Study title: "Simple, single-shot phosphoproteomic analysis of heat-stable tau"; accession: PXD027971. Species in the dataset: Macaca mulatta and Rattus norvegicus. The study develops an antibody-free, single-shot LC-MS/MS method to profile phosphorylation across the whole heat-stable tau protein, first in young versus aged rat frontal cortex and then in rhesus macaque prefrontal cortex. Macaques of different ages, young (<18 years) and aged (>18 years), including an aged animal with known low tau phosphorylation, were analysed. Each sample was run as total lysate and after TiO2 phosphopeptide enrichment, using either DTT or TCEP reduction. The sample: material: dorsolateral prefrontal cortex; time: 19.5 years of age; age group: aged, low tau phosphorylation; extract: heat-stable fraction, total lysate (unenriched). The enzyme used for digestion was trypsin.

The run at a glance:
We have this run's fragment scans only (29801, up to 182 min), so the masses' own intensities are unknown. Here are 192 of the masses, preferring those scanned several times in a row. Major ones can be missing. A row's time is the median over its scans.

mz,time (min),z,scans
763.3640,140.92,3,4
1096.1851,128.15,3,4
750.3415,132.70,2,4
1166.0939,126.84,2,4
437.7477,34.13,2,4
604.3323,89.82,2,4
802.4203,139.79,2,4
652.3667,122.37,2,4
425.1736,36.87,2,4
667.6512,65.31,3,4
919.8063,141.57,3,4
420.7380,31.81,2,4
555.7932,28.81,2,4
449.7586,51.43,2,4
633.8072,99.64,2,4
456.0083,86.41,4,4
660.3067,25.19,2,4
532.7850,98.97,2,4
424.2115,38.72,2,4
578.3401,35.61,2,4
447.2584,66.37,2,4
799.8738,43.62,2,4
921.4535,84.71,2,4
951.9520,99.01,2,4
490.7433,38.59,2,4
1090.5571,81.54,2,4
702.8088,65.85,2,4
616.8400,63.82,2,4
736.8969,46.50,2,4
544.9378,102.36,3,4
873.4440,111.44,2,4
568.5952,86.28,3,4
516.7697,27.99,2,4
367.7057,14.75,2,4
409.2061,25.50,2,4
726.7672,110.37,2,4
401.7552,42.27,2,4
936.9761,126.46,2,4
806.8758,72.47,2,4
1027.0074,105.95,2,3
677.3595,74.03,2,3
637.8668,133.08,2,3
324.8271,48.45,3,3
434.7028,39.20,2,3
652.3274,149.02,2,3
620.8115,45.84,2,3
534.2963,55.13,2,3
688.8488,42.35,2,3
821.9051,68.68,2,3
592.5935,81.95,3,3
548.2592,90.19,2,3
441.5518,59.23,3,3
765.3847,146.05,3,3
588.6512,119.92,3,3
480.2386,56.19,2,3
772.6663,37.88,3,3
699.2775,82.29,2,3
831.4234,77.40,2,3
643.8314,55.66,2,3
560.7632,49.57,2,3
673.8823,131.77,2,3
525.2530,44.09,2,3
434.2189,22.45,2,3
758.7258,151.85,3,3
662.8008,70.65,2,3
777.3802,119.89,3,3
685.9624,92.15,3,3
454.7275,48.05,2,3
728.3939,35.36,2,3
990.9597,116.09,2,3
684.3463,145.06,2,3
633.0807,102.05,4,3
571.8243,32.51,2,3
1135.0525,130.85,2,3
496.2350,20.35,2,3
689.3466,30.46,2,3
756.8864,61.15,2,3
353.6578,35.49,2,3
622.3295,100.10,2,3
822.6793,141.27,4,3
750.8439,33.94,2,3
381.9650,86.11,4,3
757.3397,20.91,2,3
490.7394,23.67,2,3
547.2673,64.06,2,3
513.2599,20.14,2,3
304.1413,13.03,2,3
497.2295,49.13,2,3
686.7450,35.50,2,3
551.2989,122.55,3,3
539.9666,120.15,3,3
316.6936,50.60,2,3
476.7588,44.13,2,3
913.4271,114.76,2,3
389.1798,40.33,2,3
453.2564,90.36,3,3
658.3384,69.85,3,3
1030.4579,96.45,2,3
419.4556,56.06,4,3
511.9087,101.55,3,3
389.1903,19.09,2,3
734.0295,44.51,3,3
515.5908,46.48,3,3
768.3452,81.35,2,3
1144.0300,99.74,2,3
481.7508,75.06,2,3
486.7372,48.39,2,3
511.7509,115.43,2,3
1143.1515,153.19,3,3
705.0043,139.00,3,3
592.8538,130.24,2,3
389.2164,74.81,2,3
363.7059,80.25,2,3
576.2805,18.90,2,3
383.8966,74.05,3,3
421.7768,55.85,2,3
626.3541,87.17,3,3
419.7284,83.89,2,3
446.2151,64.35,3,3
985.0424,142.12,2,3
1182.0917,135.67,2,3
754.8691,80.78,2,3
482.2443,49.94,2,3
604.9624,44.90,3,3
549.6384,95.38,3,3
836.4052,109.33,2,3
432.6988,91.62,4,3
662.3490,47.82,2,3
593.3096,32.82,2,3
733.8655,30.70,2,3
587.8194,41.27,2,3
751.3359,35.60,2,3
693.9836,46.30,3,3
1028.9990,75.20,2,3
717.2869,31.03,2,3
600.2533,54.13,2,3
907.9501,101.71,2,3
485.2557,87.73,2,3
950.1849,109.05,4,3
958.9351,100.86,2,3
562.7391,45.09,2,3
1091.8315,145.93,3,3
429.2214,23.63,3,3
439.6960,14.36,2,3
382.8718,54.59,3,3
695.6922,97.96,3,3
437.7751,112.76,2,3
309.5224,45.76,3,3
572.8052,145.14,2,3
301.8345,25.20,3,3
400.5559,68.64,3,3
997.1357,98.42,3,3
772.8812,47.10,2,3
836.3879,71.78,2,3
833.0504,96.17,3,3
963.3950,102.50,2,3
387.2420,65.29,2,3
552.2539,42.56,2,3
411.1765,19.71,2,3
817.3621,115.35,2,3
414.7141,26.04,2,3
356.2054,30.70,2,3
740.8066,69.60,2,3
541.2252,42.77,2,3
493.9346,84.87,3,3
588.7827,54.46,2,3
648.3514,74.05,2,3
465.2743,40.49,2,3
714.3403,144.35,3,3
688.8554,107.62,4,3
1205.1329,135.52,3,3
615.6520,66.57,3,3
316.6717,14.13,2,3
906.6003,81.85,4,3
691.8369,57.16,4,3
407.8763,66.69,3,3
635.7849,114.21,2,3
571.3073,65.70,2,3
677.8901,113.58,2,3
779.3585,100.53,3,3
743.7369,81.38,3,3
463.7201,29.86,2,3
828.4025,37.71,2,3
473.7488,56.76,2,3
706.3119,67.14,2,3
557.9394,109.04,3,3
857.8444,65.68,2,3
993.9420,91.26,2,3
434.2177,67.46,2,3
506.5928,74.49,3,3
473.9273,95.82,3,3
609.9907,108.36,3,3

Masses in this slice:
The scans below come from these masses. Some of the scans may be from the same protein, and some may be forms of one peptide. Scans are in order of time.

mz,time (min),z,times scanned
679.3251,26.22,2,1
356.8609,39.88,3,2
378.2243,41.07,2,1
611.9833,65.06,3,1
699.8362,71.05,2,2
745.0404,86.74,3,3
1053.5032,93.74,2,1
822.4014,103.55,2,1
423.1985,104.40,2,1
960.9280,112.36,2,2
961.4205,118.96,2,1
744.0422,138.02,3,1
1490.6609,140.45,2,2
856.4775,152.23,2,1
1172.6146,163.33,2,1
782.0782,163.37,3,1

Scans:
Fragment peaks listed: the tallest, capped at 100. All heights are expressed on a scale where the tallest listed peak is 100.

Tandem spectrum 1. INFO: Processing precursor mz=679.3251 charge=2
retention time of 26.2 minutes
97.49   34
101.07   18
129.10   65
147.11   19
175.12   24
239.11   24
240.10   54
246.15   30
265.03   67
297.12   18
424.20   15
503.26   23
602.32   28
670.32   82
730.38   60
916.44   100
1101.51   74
Fragment assignments:
mz,ion
175.12,y1+
246.15,y2+
503.26,y4+
602.32,y5+
730.38,y6+
916.44,y8+
1101.51,y10+
239.11,b2-H2O+
240.10,b2-NH3+
297.12,b3-NH3+
424.20,b4-H2O+
101.07,a1+
670.32,p-H2O++
Interpretation: QQGQGEQVQEAR (prob. 0.99)
Protein: Ankyrin-1 (ANK1, A0A5F7ZG76)

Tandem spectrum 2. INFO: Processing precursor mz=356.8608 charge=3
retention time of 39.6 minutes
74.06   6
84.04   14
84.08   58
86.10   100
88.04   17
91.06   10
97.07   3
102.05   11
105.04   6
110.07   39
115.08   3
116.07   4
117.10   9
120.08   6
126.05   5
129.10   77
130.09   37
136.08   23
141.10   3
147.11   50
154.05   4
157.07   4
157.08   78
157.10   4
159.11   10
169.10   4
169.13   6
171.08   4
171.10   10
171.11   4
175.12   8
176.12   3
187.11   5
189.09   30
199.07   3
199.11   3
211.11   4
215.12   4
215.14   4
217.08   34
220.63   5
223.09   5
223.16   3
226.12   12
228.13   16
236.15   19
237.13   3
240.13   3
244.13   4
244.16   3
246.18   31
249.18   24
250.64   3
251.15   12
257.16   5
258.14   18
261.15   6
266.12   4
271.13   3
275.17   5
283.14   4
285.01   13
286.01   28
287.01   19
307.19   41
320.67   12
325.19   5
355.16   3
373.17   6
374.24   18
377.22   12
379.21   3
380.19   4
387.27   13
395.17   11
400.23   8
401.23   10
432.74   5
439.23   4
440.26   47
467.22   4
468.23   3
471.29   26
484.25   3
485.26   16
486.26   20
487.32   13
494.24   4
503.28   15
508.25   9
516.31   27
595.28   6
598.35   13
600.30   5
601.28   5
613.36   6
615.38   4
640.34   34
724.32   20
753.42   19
Fragment assignments:
mz,ion
147.11,y1+
74.06,y1++
246.18,y2+
503.28,y4+
640.34,y5+
320.67,y5++
753.42,y6+
377.22,y6++
485.26,y8++
187.11,b2+
129.10,y1-H2O+
130.09,y1-NH3+
486.26,y4-NH3+
432.74,y7-H2O++
169.10,b2-H2O+
159.11,a2+
379.21,int(LHQ)
380.19,int(ELH)
395.17,int(HQE)
467.22,int(SELH)
494.24,int(HQEV)
508.25,int(ELHQ)
84.04,immonium E-H2O
84.08,immonium K-NH3
86.10,immonium L/I
102.05,immonium E
110.07,immonium H
Interpretation: VSELHQEVK (prob. 0.99)
Protein: Protein kinase C and casein kinase substrate in neurons protein 1 (PACSIN1, G7MRS0)

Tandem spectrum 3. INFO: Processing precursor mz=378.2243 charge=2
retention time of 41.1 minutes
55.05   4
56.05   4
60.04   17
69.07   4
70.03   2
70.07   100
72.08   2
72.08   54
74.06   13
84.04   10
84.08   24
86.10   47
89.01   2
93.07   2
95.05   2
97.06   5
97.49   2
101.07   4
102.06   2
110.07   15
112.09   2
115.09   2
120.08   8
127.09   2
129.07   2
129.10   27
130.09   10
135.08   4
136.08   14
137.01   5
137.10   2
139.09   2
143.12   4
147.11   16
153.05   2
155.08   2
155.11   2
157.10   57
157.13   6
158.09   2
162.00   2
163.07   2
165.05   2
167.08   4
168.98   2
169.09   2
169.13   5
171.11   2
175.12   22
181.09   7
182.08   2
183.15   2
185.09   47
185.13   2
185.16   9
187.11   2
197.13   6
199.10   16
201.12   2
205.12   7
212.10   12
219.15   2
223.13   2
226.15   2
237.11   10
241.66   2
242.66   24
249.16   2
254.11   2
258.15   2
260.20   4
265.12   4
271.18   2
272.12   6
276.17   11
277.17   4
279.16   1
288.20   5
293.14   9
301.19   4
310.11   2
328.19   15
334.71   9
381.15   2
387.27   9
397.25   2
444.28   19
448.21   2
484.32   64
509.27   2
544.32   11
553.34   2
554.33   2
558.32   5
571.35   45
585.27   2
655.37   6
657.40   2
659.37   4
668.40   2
Fragment assignments:
mz,ion
175.12,y1+
288.20,y2+
387.27,y3+
484.32,y4+
242.66,y4++
571.35,y5+
668.40,y6+
334.71,y6++
185.09,b2+
272.12,b3+
158.09,y1-NH3+
271.18,y2-NH3+
553.34,y5-H2O+
277.17,y5-H2O++
167.08,b2-H2O+
254.11,b3-H2O+
60.04,a1+
157.10,a2+
169.13,int(PV-CO)
197.13,int(PV)
397.25,int(SPVL)
70.07,immonium P
72.08,immonium V
86.10,immonium L/I
112.09,immonium R-NH3
Interpretation: SPSPVLR (prob. 0.99)
Protein: Eukaryotic translation initiation factor 4 gamma 3 (EIF4G3, A0A1D5QF97)

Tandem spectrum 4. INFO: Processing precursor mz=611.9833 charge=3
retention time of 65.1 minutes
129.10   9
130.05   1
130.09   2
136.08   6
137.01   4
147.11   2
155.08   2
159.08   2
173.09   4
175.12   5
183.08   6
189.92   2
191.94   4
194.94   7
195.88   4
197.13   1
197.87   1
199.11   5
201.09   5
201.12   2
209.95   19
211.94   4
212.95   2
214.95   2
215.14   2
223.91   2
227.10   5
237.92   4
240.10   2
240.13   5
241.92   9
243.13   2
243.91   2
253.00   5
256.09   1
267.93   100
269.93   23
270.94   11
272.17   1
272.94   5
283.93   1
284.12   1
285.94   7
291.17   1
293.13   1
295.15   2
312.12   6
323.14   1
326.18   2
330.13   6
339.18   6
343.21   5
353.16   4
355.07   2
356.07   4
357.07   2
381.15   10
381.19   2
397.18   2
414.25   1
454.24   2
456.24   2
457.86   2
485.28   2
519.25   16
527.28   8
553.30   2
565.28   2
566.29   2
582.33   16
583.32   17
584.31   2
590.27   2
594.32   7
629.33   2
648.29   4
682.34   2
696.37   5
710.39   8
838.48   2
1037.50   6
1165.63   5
Fragment assignments:
mz,ion
175.12,y1+
272.17,y2+
343.21,y3+
414.25,y4+
485.28,y5+
582.33,y6+
710.39,y7+
1165.63,y11+
583.32,y11++
696.37,y13++
201.09,b2+
330.13,b3+
326.18,y3-NH3+
183.08,b2-H2O+
312.12,b3-H2O+
173.09,a2+
240.13,int(PAA)
456.24,int(PTEK)
682.34,int(PEPTEK)
Interpretation: EAELPEPTEKQPAAAPR (prob. 0.99)
Protein: Microtubule-associated protein (MAPT, F6R387)

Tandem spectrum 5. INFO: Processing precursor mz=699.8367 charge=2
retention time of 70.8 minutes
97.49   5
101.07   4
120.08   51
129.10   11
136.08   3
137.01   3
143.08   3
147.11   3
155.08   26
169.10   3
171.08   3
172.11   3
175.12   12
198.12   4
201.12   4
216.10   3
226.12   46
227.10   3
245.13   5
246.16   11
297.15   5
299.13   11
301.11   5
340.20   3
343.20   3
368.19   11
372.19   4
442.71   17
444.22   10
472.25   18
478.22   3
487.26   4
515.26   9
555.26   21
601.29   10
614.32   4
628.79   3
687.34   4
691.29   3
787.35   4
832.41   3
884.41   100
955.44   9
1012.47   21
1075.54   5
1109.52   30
Fragment assignments:
mz,ion
175.12,y1+
246.16,y2+
472.25,y4+
601.29,y5+
787.35,y7+
884.41,y8+
442.71,y8++
955.44,y9+
478.22,y9++
1012.47,y10+
1109.52,y11+
555.26,y11++
628.79,y12++
143.08,b2+
444.22,b5+
515.26,b6+
487.26,a6+
155.08,int(PG)
169.10,int(AP)
226.12,int(PGA)
227.10,int(EP)
245.13,int(FP)
120.08,immonium F
Interpretation: AAFPGAPGEEPEAR (prob. 0.99)
Protein: Microtubule-associated protein (MAPT, F6R387)

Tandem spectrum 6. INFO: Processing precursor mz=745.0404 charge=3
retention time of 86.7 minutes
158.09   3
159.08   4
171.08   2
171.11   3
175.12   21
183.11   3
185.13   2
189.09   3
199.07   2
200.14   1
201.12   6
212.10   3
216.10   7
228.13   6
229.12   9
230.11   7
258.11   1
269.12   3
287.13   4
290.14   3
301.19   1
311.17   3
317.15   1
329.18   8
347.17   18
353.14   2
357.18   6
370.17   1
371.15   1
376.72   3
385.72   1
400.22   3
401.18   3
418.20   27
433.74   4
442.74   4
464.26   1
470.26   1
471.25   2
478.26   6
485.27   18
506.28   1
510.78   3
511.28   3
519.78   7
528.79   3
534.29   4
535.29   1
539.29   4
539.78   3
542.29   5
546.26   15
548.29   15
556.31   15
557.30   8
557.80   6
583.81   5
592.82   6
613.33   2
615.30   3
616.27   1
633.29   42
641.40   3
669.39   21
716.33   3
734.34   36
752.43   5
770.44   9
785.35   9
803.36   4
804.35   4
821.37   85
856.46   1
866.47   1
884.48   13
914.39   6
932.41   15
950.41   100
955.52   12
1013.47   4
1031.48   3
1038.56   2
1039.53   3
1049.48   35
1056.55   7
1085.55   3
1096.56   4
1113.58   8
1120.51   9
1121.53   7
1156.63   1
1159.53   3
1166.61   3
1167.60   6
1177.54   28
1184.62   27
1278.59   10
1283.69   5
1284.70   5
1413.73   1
Fragment assignments:
mz,ion
175.12,y1+
290.14,y2+
347.17,y3+
418.20,y4+
546.26,y5+
633.29,y6+
317.15,y6++
734.34,y7+
821.37,y8+
950.41,y9+
1049.48,y10+
1120.51,y11+
1177.54,y12+
1278.59,y13+
200.14,b2+
329.18,b3+
485.27,b5+
556.31,b6+
669.39,b7+
770.44,b8+
385.72,b8++
884.48,b9+
442.74,b9++
955.52,b10+
478.26,b10++
528.79,b11++
1113.58,b12+
1184.62,b13+
592.82,b13++
1283.69,b14+
158.09,y1-NH3+
401.18,y4-NH3+
616.27,y6-NH3+
716.33,y7-H2O+
803.36,y8-H2O+
804.35,y8-NH3+
932.41,y9-H2O+
1031.48,y10-H2O+
1159.53,y12-H2O+
183.11,b2-NH3+
311.17,b3-H2O+
539.29,b6-NH3+
752.43,b8-H2O+
376.72,b8-H2O++
866.47,b9-H2O+
433.74,b9-H2O++
1038.56,b11-H2O+
1039.53,b11-NH3+
519.78,b11-H2O++
1096.56,b12-NH3+
548.29,b12-H2O++
1166.61,b13-H2O+
1167.60,b13-NH3+
583.81,b13-H2O++
301.19,a3+
641.40,a7+
1156.63,a13+
159.08,int(TG)
171.08,int(ST-H2O)
171.11,int(VA)
185.13,int(AL)
189.09,int(ST)
201.12,int(VE-CO)
212.10,int(ATG-H2O)
216.10,int(TN)
228.13,int(GVA)
229.12,int(VE)
230.11,int(ATG)
258.11,int(AEG)
269.12,int(TNA-H2O)
287.13,int(TNA)
357.18,int(AEGV)
400.22,int(ALTN)
1284.70,b14+ M+1
Interpretation: KAEGVALTNATGAVESTSQAGDR (prob. 0.99)
Protein: Protein kinase C and casein kinase substrate in neurons protein 1 (PACSIN1, G7MRS0)

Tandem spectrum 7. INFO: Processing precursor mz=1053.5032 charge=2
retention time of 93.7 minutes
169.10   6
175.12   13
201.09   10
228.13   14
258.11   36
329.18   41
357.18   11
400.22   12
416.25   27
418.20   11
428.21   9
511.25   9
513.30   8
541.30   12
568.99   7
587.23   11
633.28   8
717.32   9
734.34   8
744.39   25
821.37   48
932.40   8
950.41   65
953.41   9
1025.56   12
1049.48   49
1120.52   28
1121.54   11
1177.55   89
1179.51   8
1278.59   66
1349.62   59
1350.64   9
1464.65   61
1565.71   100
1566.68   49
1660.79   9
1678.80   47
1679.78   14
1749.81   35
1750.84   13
Relative to scan 6, the neutral mass is about 127.11 Da lighter. Shared peaks include that scan's y4+, y7+, y8+, y9+, y10+, y11+, y12+ and y13+.
Fragment assignments:
mz,ion
175.12,y1+
418.20,y4+
734.34,y7+
821.37,y8+
950.41,y9+
1049.48,y10+
1120.52,y11+
1177.55,y12+
1278.59,y13+
1349.62,y14+
1464.65,y15+
1565.71,y16+
1678.80,y17+
1749.81,y18+
201.09,b2+
258.11,b3+
357.18,b4+
428.21,b5+
541.30,b6+
717.32,y7-NH3+
932.40,y9-H2O+
1660.79,y17-H2O+
329.18,a4+
400.22,a5+
513.30,a6+
228.13,int(GVA)
Interpretation: AEGVALTN[Deamidated]ATGAVESTSQAGDR (prob. 0.99)
Protein: Protein kinase C and casein kinase substrate in neurons protein 1 (PACSIN1, G7MRS0)

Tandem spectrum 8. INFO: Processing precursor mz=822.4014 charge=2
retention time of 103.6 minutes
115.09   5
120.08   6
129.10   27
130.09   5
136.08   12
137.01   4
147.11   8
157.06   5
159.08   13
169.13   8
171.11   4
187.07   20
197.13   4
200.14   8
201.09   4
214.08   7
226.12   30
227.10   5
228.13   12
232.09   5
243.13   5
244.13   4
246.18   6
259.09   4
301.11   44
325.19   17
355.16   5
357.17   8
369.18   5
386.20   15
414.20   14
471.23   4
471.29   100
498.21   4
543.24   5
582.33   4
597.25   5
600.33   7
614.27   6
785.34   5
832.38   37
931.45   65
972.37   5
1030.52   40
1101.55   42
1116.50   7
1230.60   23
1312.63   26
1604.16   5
Fragment assignments:
mz,ion
147.11,y1+
246.18,y2+
471.29,y4+
600.33,y5+
832.38,y7+
931.45,y8+
1030.52,y9+
1101.55,y10+
1230.60,y11+
187.07,b2+
301.11,b3+
414.20,b4+
543.24,b5+
614.27,b6+
129.10,y1-H2O+
130.09,y1-NH3+
582.33,y5-H2O+
597.25,b6-NH3+
159.08,a2+
386.20,a4+
171.11,int(AV)
200.14,int(NL-CO)
201.09,int(EA)
226.12,int(PQ)
227.10,int(EP)
228.13,int(NL)
243.13,int(LE)
259.09,int(EE)
325.19,int(PQV)
355.16,int(EPQ)
357.17,int(ENL)
Interpretation: GENLEAVVCEEPQVK (prob. 0.99)
Protein: CD99 antigen-like protein 2 (CD99L2, F6TXJ6)

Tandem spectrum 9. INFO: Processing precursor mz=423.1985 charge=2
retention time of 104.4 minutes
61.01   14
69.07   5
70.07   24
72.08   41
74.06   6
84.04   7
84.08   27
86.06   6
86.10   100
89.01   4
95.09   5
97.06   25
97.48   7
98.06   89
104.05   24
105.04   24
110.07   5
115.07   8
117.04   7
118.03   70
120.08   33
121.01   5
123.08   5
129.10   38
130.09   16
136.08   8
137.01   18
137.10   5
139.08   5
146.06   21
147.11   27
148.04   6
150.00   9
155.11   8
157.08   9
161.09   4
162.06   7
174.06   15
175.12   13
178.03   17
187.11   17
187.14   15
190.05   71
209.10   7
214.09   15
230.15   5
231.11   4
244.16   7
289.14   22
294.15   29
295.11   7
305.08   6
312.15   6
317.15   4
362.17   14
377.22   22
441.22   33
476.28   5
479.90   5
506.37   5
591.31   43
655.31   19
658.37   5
Fragment assignments: nothing assigned
Interpretation: not identified

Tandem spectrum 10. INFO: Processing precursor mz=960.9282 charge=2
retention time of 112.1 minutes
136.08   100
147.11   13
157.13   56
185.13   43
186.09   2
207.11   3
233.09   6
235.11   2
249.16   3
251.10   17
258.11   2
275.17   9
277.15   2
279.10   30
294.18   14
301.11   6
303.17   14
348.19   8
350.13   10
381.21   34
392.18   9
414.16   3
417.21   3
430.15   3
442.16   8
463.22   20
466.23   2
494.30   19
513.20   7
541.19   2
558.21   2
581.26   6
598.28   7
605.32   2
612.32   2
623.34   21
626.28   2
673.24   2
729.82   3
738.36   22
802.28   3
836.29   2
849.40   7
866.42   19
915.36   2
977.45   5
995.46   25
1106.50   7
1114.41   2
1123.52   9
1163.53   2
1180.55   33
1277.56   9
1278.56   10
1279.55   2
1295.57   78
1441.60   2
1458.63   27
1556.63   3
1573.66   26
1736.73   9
Fragment assignments:
mz,ion
147.11,y1+
294.18,y2+
381.21,y3+
494.30,y4+
623.34,y5+
738.36,y6+
866.42,y7+
995.46,y8+
1123.52,y9+
1180.55,y10+
1295.57,y11+
1458.63,y12+
729.82,y12++
1573.66,y13+
1736.73,y14+
185.13,b2+
348.19,b3+
463.22,b4+
626.28,b5+
277.15,y2-NH3+
605.32,y5-H2O+
849.40,y7-NH3+
977.45,y8-H2O+
1106.50,y9-NH3+
1277.56,y11-H2O+
1441.60,y12-NH3+
1556.63,y13-NH3+
157.13,a2+
598.28,a5+
186.09,int(GQ)
207.11,int(SF-CO)
235.11,int(SF)
251.10,int(YD-CO)
258.11,int(QE)
279.10,int(YD)
301.11,int(DGQ)
392.18,int(LYD)
430.15,int(DGQE)
442.16,int(YDY)
136.08,immonium Y
1278.56,y11-H2O+ M+1
Interpretation: ALYDYDGQEQDELSFK (prob. 0.99)
Protein: Protein kinase C and casein kinase substrate in neurons protein 1 (PACSIN1, G7MRS0)

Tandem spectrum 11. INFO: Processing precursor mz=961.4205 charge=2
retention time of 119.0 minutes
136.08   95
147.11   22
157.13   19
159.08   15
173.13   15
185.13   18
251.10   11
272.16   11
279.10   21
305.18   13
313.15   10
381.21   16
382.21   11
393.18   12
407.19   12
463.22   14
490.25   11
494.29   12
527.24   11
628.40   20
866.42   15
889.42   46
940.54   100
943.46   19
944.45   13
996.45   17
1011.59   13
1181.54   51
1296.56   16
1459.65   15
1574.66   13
Compared with scan 10, this peptide measures about 0.98 Da heavier. The peaks in common include scan 10's b2+, b4+, y1+, y3+ and y4+. Shifted by that mass: that scan's y8+ to 996.45, y10+ to 1181.54, y11+ to 1296.56, y12+ to 1459.65, y13+ to 1574.66.
Fragment assignments:
mz,ion
147.11,y1+
381.21,y3+
494.29,y4+
996.45,y8+
1181.54,y10+
1296.56,y11+
1459.65,y12+
1574.66,y13+
185.13,b2+
463.22,b4+
157.13,a2+
251.10,int(YD-CO)
279.10,int(YD)
136.08,immonium Y
Interpretation: ALYDYDGQEQ[Deamidated]DELSFK (prob. 0.60); or ALYDYDGQ[Deamidated]EQDELSFK (prob. 0.25)
Protein: Protein kinase C and casein kinase substrate in neurons protein 1 (PACSIN1, G7MRS0), if the peptide is right

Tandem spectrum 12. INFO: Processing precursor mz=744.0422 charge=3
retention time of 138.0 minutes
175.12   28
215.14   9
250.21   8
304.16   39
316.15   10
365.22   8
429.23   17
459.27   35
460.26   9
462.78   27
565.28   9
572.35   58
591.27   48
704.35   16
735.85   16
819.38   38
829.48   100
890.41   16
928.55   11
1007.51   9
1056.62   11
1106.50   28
Fragment assignments: nothing assigned
Interpretation: not identified

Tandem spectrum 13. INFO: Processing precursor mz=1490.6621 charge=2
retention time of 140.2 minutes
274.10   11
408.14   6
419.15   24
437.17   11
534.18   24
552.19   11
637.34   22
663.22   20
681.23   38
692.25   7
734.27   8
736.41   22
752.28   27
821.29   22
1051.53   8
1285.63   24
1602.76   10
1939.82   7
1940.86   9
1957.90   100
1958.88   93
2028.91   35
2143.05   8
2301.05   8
Fragment assignments:
mz,ion
637.34,y5+
736.41,y6+
1051.53,y8+
1285.63,y10+
1602.76,y13+
1957.90,y16+
2028.91,y17+
274.10,b3+
437.17,b4+
552.19,b5+
681.23,b6+
752.28,b7+
1940.86,y16-NH3+
419.15,b4-H2O+
534.18,b5-H2O+
663.22,b6-H2O+
734.27,b7-H2O+
821.29,b8-H2O+
408.14,int(YDE)
Interpretation: [Acetyl]-SGSYDEASLAPEETTDSFWEVGNYKR (prob. 0.90)
Protein: Protein kinase C and casein kinase substrate in neurons protein 1 (PACSIN1, G7MRS0)

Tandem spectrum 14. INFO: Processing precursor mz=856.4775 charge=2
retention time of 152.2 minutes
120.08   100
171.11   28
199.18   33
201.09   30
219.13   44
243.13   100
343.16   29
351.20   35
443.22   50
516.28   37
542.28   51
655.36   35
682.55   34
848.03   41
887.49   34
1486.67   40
Fragment assignments:
mz,ion
219.13,y2+
887.49,y9+
243.13,b2+
655.36,b6+
443.22,int(EIEA)
Interpretation: IEIEAVAVQGPLTTASL (prob. 0.90)
Protein: 2-iminobutanoate/2-iminopropanoate deaminase (HRSP12, H9FNK5)

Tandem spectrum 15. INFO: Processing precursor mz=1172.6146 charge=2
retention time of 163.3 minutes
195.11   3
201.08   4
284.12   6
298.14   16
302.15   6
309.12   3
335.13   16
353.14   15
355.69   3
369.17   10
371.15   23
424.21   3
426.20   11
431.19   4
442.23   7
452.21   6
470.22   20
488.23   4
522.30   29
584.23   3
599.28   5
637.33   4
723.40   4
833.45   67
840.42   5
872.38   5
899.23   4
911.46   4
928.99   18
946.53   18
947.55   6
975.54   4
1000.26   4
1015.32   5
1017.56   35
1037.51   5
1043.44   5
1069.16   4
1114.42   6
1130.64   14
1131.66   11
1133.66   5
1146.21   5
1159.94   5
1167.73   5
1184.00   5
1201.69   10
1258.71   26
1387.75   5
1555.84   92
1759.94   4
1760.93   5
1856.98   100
Fragment assignments:
mz,ion
522.30,y4+
637.33,y5+
833.45,y7+
946.53,y8+
1017.56,y9+
1130.64,y10+
1201.69,y11+
1258.71,y12+
1387.75,y13+
1555.84,y15+
1759.94,y17+
1856.98,y18+
928.99,y18++
201.08,b2+
488.23,b5+
284.12,b3-H2O+
371.15,b4-H2O+
470.22,b5-H2O+
298.14,int(PAE)
302.15,int(PGF)
426.20,int(PAEGA)
599.28,int(PGFPAE)
1760.93,y17+ M+1
Interpretation: EATSVPGFPAEGAIALPVDFLSR (prob. 0.99)
Protein: Microtubule-associated protein (MAPT, F6R387)

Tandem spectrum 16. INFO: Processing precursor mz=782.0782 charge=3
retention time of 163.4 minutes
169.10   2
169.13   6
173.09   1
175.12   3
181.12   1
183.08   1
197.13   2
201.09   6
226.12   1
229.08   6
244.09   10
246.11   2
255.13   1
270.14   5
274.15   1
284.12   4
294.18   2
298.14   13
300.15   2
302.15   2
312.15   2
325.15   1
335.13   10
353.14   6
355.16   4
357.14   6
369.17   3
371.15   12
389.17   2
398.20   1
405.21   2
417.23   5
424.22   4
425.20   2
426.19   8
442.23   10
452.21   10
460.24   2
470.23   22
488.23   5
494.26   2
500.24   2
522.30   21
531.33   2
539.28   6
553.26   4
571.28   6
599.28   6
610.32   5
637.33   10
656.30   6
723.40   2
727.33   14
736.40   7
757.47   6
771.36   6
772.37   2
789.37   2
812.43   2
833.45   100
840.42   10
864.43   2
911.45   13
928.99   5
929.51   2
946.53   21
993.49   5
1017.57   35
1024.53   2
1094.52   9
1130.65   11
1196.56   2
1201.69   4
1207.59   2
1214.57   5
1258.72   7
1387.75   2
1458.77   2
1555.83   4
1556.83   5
The same neutral mass as scan 15, at another charge and at about the same time. Recurring here: scan 15's y8+, y9+, y10+, y11+, y12+, y13+, y15+ and y18++.
Fragment assignments:
mz,ion
175.12,y1+
522.30,y4+
637.33,y5+
736.40,y6+
833.45,y7+
417.23,y7++
946.53,y8+
1017.57,y9+
1130.65,y10+
1201.69,y11+
1258.72,y12+
1387.75,y13+
1458.77,y14+
1555.83,y15+
928.99,y18++
201.09,b2+
389.17,b4+
488.23,b5+
789.37,b8+
1214.57,b13+
929.51,y8-NH3+
183.08,b2-H2O+
284.12,b3-H2O+
371.15,b4-H2O+
470.23,b5-H2O+
771.36,b8-H2O+
1196.56,b13-H2O+
173.09,a2+
460.24,a5+
169.10,int(PA)
169.13,int(VP-CO)
197.13,int(VP)
298.14,int(PAE)
302.15,int(PGF)
312.15,int(PVD)
355.16,int(PAEG)
426.19,int(PAEGA)
539.28,int(PAEGAI)
599.28,int(PGFPAE)
1556.83,y15+ M+1
Interpretation: EATSVPGFPAEGAIALPVDFLSR (prob. 0.99)
Protein: Microtubule-associated protein (MAPT, F6R387)

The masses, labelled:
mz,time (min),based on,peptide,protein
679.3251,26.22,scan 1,QQGQGEQVQEAR,ANK1
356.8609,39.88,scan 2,VSELHQEVK,PACSIN1
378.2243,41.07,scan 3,SPSPVLR,EIF4G3
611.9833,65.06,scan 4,EAELPEPTEKQPAAAPR,MAPT
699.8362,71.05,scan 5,AAFPGAPGEEPEAR,MAPT
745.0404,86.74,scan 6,KAEGVALTNATGAVESTSQAGDR,PACSIN1
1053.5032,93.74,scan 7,AEGVALTN[Deamidated]ATGAVESTSQAGDR,PACSIN1
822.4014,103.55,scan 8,GENLEAVVCEEPQVK,CD99L2
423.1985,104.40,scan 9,unlabelled,-
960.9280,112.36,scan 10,ALYDYDGQEQDELSFK,PACSIN1
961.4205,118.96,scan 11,ALYDYDGQEQ[Deamidated]DELSFK (uncertain),"PACSIN1, if the peptide is right"
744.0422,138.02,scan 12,unlabelled,-
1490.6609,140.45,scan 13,[Acetyl]-SGSYDEASLAPEETTDSFWEVGNYKR,PACSIN1
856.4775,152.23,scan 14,IEIEAVAVQGPLTTASL,HRSP12
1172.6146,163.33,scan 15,EATSVPGFPAEGAIALPVDFLSR,MAPT
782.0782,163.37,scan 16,EATSVPGFPAEGAIALPVDFLSR,MAPT

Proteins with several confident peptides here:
- Scans 2, 6, 7, 10 and 13: 5 peptides of Protein kinase C and casein kinase substrate in neurons protein 1 (PACSIN1, G7MRS0). These scans cover residues 2-27, 94-102, 322-344 and 392-407 of its 444 residues. Scan 11 may belong here too.
- Scans 4, 5, 15 and 16: 3 peptides of Microtubule-associated protein (MAPT, F6R387). These scans cover residues 252-274, 325-338 and 348-364 of its 776 residues.